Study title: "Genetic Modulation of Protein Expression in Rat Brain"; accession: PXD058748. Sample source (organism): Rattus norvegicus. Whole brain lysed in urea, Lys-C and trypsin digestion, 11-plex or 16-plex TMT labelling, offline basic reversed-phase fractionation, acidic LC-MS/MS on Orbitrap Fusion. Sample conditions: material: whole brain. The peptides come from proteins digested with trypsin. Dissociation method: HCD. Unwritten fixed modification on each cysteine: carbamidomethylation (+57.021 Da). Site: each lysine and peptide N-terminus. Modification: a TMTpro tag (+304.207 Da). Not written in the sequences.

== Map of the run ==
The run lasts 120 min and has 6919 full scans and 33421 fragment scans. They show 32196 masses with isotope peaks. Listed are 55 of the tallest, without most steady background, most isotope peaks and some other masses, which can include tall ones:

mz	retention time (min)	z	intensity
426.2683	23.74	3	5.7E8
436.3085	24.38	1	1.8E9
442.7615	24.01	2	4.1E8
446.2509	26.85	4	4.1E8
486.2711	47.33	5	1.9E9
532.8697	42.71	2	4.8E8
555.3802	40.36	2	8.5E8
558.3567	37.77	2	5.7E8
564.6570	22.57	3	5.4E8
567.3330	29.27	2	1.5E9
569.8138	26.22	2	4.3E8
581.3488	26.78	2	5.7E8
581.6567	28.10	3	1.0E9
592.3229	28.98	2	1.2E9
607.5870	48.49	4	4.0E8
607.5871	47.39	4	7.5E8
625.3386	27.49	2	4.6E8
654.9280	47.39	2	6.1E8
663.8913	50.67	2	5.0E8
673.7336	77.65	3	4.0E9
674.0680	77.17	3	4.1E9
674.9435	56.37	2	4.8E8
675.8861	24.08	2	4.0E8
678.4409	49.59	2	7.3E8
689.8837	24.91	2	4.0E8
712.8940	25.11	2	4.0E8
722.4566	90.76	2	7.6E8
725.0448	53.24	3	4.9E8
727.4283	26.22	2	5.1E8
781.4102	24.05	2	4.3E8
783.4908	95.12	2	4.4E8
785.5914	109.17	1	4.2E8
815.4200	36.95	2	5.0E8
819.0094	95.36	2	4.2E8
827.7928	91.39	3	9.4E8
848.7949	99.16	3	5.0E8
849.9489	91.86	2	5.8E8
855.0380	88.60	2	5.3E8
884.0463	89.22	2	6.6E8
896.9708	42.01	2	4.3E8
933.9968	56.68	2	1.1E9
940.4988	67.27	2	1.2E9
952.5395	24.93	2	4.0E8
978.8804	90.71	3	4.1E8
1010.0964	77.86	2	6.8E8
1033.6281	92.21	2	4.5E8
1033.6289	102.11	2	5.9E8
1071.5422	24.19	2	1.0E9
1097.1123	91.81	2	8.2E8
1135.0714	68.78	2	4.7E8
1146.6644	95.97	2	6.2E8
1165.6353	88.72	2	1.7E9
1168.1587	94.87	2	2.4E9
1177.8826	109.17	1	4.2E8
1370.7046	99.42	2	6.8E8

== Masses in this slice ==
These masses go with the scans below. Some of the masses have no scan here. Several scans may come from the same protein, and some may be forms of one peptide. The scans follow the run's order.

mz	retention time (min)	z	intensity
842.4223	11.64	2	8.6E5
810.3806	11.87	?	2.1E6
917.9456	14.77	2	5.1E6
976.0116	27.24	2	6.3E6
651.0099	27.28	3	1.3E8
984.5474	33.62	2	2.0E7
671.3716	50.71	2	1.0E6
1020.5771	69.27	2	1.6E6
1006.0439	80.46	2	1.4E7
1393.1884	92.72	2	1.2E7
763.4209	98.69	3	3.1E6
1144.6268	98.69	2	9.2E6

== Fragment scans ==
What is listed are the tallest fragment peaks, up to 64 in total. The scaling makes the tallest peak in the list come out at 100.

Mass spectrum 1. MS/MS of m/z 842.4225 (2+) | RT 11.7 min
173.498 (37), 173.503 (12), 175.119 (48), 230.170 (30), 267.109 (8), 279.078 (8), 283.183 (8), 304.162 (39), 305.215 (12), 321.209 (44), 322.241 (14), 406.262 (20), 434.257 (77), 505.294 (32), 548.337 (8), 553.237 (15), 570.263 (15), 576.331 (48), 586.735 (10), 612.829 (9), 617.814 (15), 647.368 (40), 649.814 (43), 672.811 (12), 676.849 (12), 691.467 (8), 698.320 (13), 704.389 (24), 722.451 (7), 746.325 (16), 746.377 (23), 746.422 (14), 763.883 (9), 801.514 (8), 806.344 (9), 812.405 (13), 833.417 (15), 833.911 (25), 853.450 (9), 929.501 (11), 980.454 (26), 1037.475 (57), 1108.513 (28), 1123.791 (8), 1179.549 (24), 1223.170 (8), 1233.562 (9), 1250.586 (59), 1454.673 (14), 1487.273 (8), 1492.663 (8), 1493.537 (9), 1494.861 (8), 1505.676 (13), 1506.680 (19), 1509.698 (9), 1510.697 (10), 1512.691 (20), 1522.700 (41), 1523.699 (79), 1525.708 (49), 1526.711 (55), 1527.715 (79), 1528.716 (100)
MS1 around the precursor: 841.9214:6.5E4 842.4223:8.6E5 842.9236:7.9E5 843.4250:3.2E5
Candidates, best first:
1. EAAAGPQGQHEER (prob. 99%)
Assignments:
175.119 y1
267.109 HE internal
304.162 y2
305.215 intact tag
406.262 a1
434.257 b1
505.294 b2
548.337 a3
553.237 y4-NH3
570.263 y4
576.331 b3
617.814 b10-NH3(2+)
647.368 b4
698.320 y5
704.389 b5
833.417 parent-H2O(2+)
833.911 parent-NH3(2+)
929.501 b7
980.454 y8
1037.475 y9
1108.513 y10
1179.549 y11
1233.562 y12-NH3
1250.586 y12

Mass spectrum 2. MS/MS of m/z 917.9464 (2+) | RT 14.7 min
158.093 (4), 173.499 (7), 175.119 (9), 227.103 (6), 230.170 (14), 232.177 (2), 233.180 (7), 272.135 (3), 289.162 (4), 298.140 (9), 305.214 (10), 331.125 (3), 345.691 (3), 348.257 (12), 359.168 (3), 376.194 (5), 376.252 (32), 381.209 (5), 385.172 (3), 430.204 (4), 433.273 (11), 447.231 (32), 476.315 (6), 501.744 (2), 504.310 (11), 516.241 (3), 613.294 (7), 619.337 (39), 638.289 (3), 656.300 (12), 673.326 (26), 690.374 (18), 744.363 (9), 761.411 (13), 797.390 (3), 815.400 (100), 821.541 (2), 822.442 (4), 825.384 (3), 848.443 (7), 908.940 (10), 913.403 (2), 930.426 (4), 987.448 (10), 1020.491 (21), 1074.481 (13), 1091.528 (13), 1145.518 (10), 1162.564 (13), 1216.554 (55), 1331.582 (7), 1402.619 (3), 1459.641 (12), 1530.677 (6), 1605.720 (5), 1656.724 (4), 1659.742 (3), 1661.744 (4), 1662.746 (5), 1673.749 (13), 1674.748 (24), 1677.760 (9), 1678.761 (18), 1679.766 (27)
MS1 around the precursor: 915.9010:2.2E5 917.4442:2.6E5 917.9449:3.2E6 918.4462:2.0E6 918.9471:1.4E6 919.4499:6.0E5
Candidates, best first:
1. AGADAASGDAAPEASGGR (prob. 99%)
Assignments:
158.093 y1-NH3
175.119 y1
227.103 PE internal
272.135 y3-NH3
289.162 y3
298.140 APE internal
305.214 intact tag
331.125 ASGD internal
348.257 a1
359.168 y4-NH3
376.194 y4
376.252 b1
385.172 PEAS internal
430.204 y5-NH3
433.273 b2
447.231 y5
476.315 a3
504.310 b3
619.337 b4
656.300 y7-NH3
673.326 y7
690.374 b5
744.363 y8
761.411 b6
797.390 y9-H2O
815.400 y9
848.443 b7
908.940 parent-H2O(2+)
913.403 y10-NH3
930.426 y10
987.448 y11
1020.491 b9
1074.481 y12
1091.528 b10
1145.518 y13
1162.564 b11
1216.554 y14
1331.582 y15
1402.619 y16
1459.641 y17

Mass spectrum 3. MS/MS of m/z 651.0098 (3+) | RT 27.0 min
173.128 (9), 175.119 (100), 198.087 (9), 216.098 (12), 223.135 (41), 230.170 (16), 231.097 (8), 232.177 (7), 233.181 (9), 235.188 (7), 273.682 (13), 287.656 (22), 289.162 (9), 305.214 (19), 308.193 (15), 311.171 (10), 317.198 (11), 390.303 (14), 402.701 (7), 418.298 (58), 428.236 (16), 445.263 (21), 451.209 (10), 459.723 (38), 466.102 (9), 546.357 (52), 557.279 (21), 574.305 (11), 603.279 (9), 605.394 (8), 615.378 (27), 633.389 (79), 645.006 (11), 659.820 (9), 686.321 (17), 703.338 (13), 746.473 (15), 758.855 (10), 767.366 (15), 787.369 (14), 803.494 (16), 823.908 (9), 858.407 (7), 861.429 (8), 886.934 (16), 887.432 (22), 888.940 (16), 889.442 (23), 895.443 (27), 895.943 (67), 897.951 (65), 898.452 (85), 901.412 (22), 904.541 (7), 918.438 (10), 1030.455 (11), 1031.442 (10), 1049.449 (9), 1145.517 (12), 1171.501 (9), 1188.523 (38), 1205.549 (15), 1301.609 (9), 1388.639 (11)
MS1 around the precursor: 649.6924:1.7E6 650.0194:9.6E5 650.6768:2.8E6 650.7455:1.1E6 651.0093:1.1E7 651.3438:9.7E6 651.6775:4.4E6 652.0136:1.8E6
Candidates, best first:
1. LQSIGTENTEENRR (prob. 99%)
Assignments:
175.119 y1
198.087 QS-H2O internal
216.098 QS internal
223.135 y3(2+)
231.097 TE internal
287.656 y4(2+)
305.214 intact tag
390.303 a1
402.701 y6(2+)
418.298 b1
428.236 y3-NH3
445.263 y3
451.209 y7-NH3(2+)
459.723 y7(2+)
546.357 b2
557.279 y4-NH3
574.305 y4
603.279 y10(2+)
605.394 a3
615.378 b3-H2O
633.389 b3
645.006 parent-H2O(3+)
659.820 y11(2+)
686.321 y5-NH3
746.473 b4
758.855 y13-NH3(2+)
767.366 y13(2+)
787.369 y6-NH3
803.494 b5
901.412 y7-NH3
904.541 b6
918.438 y7
1030.455 y8-NH3
1188.523 y10-NH3
1205.549 y10
1301.609 y11-NH3
1388.639 y12-NH3

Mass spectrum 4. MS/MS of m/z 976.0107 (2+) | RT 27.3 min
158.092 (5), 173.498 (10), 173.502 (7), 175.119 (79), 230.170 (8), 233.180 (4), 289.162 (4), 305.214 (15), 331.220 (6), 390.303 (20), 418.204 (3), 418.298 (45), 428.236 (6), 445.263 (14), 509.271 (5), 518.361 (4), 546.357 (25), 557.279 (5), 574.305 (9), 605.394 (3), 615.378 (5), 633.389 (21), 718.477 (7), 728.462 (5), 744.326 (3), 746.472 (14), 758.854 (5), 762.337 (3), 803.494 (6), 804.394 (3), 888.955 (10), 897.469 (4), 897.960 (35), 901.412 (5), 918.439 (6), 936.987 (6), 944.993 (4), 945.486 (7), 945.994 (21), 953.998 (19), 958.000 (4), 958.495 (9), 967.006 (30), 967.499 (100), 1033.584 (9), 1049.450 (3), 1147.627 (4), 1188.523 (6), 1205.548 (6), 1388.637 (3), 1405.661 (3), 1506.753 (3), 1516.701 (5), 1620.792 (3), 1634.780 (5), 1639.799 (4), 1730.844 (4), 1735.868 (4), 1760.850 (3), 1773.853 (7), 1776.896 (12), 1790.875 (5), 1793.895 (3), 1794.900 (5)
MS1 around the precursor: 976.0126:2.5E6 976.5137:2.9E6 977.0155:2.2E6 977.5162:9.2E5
Same neutral mass as scan 3, in a different charge state and at about the same time. Shared peaks include that scan's b3, b4, b5, y1, y3, y4, y7 and y10.
Candidates, best first:
1. LQSIGTENTEENRR (prob. 99%)
Assignments:
158.092 y1-NH3
175.119 y1
305.214 intact tag
331.220 y2
390.303 a1
418.298 b1
428.236 y3-NH3
445.263 y3
518.361 a2
546.357 b2
557.279 y4-NH3
574.305 y4
605.394 a3
615.378 b3-H2O
633.389 b3
718.477 a4
728.462 b4-H2O
746.472 b4
758.854 y13-NH3(2+)
803.494 b5
804.394 y6
888.955 b13(2+)
901.412 y7-NH3
918.439 y7
967.006 parent-H2O(2+)
967.499 parent-NH3(2+)
1033.584 b7
1147.627 b8
1188.523 y10-NH3
1205.548 y10
1388.637 y12-NH3
1405.661 y12
1506.753 b11
1516.701 y13-NH3
1620.792 b12
1776.896 b13

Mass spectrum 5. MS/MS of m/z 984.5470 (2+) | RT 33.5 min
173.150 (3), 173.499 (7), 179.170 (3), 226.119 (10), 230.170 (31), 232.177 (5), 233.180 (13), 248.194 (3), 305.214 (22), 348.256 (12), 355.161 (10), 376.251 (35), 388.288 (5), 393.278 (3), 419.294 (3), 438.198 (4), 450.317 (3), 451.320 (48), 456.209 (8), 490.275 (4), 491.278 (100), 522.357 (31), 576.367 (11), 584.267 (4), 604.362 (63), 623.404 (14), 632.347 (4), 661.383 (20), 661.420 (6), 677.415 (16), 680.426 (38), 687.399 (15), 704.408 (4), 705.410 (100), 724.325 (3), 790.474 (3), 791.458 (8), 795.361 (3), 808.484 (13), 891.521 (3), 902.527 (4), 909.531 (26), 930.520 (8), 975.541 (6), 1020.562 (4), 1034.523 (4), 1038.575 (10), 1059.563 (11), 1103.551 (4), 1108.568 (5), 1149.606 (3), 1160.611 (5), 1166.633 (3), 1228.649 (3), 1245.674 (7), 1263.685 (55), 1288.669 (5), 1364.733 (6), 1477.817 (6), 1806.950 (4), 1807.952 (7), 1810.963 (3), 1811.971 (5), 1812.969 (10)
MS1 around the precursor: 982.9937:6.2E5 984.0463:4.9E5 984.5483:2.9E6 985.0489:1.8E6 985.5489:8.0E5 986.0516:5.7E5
Candidates, best first:
1. ADLTPQETQGTAK (prob. 99%)
Assignments:
226.119 PQ internal
305.214 intact tag
348.256 a1
355.161 PQE internal
376.251 b1
451.320 y1
456.209 TPQE internal
491.278 b2
522.357 y2
576.367 a3
584.267 PQETQ internal
604.362 b3
623.404 y3
632.347 y9(2+)
677.415 a4
680.426 y4
687.399 b4-H2O
705.410 b4
790.474 y5-H2O
791.458 y5-NH3
808.484 y5
891.521 y6-H2O
902.527 a6
909.531 y6
930.520 b6
975.541 parent-H2O(2+)
1020.562 y7-H2O
1038.575 y7
1059.563 b7
1149.606 y8-NH3
1160.611 b8
1166.633 y8
1245.674 y9-H2O
1263.685 y9
1288.669 b9
1364.733 y10
1477.817 y11

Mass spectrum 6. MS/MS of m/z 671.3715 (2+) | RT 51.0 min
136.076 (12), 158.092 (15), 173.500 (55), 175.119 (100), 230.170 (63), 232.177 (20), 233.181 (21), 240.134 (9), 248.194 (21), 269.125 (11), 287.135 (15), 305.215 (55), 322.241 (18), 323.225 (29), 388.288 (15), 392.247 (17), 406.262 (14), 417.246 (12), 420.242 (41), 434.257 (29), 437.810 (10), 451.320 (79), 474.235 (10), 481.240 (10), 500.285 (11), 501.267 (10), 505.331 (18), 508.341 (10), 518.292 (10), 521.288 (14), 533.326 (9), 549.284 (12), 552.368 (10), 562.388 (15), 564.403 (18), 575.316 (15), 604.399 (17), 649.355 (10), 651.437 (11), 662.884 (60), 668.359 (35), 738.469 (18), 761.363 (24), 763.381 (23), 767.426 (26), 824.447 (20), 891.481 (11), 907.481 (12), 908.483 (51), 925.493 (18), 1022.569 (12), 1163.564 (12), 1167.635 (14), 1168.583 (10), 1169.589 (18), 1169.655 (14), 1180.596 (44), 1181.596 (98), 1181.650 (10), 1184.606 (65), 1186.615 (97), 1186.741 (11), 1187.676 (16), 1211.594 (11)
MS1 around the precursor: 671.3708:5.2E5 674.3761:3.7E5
Candidates, best first:
1. ESFVGTLER (prob. 99%)
Assignments:
158.092 y1-NH3
175.119 y1
287.135 y2-NH3
305.215 intact tag
406.262 a1
417.246 y3
434.257 b1
500.285 y4-H2O
501.267 y4-NH3
518.292 y4
521.288 b2
575.316 y5
668.359 b3
767.426 b4
824.447 b5
907.481 b6-H2O
908.483 y8
925.493 b6

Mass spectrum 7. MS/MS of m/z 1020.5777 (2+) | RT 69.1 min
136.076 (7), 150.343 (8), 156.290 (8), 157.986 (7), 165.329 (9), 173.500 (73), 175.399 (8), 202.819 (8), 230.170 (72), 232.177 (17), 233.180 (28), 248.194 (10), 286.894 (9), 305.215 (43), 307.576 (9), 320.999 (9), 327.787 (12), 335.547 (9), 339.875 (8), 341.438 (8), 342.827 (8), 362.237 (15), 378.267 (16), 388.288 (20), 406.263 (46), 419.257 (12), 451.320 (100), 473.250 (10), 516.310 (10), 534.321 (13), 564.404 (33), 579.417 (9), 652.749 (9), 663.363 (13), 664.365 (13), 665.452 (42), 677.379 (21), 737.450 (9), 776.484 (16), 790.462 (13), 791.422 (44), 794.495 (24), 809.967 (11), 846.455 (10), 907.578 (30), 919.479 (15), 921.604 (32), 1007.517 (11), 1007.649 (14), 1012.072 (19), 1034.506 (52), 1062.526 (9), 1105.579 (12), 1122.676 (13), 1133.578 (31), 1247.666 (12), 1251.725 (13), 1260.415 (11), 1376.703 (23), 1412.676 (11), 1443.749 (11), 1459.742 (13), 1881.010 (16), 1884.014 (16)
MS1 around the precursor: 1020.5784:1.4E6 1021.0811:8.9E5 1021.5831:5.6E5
Candidates, best first:
1. TQEQQDVLETLK (prob. 99%)
Assignments:
305.215 intact tag
378.267 a1
406.263 b1
451.320 y1
516.310 b2-H2O
534.321 b2
564.404 y2
663.363 b3
665.452 y3
776.484 y4-H2O
791.422 b4
794.495 y4
907.578 y5
919.479 b5
1012.072 parent-NH3(2+)
1034.506 b6
1105.579 a7
1133.578 b7

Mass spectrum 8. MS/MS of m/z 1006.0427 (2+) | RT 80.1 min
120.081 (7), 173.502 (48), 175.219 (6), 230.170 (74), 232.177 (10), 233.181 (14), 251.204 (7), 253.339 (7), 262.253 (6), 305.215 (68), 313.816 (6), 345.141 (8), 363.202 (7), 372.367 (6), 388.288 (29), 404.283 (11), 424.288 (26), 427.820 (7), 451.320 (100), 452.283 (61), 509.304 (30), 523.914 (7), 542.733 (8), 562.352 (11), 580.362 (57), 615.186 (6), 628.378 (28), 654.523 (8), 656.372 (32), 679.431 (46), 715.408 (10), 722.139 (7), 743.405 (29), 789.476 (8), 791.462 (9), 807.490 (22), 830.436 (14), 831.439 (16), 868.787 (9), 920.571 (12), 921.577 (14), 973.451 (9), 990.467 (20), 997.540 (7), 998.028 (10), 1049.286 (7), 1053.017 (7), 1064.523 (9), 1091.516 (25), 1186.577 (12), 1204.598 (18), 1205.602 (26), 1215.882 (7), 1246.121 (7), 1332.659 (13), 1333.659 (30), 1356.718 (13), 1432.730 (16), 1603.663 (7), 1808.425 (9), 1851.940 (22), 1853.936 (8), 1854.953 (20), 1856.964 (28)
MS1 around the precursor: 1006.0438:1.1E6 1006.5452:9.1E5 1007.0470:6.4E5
Candidates, best first:
1. FGFSSCTLQVEK (prob. 99%)
Assignments:
120.081 immonium F
305.215 intact tag
424.288 a1
451.320 y1
452.283 b1
509.304 b2
562.352 y2-H2O
580.362 y2
628.378 a3
656.372 b3
679.431 y3
715.408 a4
743.405 b4
789.476 y4-H2O
807.490 y4
830.436 b5
920.571 y5
921.577 y5 isotope
990.467 b6
997.540 parent-NH3(2+)
1091.516 b7
1204.598 b8
1205.602 b8 isotope
1332.659 b9

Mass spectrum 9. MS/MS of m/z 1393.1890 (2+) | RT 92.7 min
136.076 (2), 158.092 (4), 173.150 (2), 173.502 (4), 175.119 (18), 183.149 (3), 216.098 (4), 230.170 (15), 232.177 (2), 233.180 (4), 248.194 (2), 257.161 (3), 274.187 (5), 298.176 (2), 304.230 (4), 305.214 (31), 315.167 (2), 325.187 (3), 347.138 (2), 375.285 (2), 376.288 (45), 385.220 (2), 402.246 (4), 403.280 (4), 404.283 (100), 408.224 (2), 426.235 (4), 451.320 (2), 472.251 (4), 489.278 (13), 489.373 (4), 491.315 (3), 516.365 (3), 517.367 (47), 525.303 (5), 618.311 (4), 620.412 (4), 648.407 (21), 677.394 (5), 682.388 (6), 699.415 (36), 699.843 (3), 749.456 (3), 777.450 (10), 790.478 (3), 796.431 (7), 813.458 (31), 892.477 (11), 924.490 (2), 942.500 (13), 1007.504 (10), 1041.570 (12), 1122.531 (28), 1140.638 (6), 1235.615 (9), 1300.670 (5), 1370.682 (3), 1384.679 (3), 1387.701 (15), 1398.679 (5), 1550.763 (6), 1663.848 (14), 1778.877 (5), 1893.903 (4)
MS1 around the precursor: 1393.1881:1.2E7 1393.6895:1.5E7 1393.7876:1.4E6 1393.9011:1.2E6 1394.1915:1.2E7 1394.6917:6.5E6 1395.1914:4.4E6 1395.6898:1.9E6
Candidates, best first:
1. VLMEDDDLYSCVVENPISQVR (prob. 99%)
Assignments:
136.076 immonium Y
158.092 y1-NH3
175.119 y1
216.098 SQ internal
257.161 y2-NH3
274.187 y2
298.176 PIS internal
305.214 intact tag
315.167 SQV internal
325.187 NPI internal
347.138 SCV internal
376.288 a1
385.220 y3-NH3
402.246 y3
404.283 b1
426.235 PISQ internal
472.251 y4-NH3
489.278 y4
489.373 a2
517.367 b2
525.303 PISQV internal
620.412 a3
648.407 b3
682.388 y6-NH3
699.415 y6
749.456 a4
777.450 b4
796.431 y7-NH3
813.458 y7
892.477 b5
924.490 y8-H2O
942.500 y8
1007.504 b6
1041.570 y9
1122.531 b7
1140.638 y10
1235.615 b8
1300.670 y11
1370.682 y12-NH3
1384.679 parent-NH3(2+)
1387.701 y12
1398.679 b9
1550.763 y13
1663.848 y14
1778.877 y15
1893.903 y16

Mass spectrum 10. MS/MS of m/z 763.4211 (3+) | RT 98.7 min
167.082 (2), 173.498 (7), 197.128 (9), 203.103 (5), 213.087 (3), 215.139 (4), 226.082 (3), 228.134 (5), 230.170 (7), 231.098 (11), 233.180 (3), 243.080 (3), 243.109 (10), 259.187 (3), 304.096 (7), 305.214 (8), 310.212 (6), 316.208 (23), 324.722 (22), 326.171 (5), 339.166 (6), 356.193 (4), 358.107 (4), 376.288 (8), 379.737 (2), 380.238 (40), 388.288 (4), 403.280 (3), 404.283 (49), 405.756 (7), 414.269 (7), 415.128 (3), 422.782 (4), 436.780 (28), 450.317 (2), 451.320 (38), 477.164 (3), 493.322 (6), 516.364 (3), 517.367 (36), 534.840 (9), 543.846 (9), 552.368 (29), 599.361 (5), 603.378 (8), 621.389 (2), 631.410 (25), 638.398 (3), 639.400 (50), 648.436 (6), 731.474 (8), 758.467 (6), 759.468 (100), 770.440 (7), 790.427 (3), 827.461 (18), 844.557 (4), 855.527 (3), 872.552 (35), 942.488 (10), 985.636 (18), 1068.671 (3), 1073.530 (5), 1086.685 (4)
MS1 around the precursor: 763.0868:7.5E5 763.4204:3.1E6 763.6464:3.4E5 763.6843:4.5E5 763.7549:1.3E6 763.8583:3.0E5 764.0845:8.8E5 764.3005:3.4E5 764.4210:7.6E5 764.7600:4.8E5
Candidates, best first:
1. VINQILTEMDGMSTK (prob. 99%)
Assignments:
197.128 LT-H2O internal
203.103 TE-CO internal
213.087 TE-H2O internal
215.139 LT internal
228.134 IN internal
231.098 TE internal
243.109 NQ internal
304.096 MDG internal
305.214 intact tag
356.193 INQ internal
376.288 a1
404.283 b1
451.320 y1
477.164 TEMD internal
517.367 b2
552.368 y2
621.389 y3-H2O
631.410 b3
639.400 y3
731.474 a4
759.468 b4
770.440 y4
827.461 y5
844.557 a5
855.527 b5-NH3
872.552 b5
942.488 y6
985.636 b6
1068.671 b7-H2O
1073.530 y7
1086.685 b7

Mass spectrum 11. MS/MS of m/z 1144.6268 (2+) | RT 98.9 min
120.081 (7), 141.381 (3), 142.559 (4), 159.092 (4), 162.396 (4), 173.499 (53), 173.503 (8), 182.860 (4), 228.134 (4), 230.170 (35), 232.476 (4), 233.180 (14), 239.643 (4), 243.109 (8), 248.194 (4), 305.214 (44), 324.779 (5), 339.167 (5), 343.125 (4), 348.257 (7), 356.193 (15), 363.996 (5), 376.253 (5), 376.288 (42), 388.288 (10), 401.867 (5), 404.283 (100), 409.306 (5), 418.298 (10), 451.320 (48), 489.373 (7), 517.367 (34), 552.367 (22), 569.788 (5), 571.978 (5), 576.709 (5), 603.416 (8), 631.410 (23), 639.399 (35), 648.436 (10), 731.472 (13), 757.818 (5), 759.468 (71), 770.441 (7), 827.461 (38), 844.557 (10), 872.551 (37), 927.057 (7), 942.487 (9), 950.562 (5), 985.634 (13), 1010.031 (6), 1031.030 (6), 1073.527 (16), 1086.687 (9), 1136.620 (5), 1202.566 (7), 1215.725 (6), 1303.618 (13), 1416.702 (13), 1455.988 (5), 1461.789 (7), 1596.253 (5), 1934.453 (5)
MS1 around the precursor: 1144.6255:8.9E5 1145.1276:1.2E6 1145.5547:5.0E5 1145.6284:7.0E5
Same neutral mass as scan 10, in a different charge state and at about the same time. Recurring here: that scan's b7, y1, y2, y3, y4, y5, y6 and y7.
Candidates, best first:
1. VINQILTEMDGMSTK (prob. 99%)
Assignments:
228.134 IN internal
243.109 NQ internal
305.214 intact tag
356.193 INQ internal
376.288 a1
404.283 b1
451.320 y1
489.373 a2
517.367 b2
552.367 y2
603.416 a3
631.410 b3
639.399 y3
731.472 a4
759.468 b4
770.441 y4
827.461 y5
844.557 a5
872.551 b5
942.487 y6
985.634 b6
1073.527 y7
1086.687 b7
1202.566 y8
1215.725 b8
1303.618 y9
1416.702 y10
1461.789 b10

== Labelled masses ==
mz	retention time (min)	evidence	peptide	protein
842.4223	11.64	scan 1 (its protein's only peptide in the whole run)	EAAAGPQGQHEER	Map1s (rests on one peptide)
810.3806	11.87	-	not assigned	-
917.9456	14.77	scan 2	AGADAASGDAAPEASGGR	Plcl1
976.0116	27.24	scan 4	LQSIGTENTEENRR	Aldoa
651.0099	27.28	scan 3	LQSIGTENTEENRR	Aldoa
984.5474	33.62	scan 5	ADLTPQETQGTAK	Bcas1
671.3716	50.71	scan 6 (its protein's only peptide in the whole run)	ESFVGTLER	Dstyk (rests on one peptide)
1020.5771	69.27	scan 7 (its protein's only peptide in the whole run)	TQEQQDVLETLK	Hip1 (rests on one peptide)
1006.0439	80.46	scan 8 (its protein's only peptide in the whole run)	FGFSSCTLQVEK	Slc30a3 (rests on one peptide)
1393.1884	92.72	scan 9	VLMEDDDLYSCVVENPISQVR	Hepacam
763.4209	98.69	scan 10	VINQILTEMDGMSTK	Vcp
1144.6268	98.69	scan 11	VINQILTEMDGMSTK	Vcp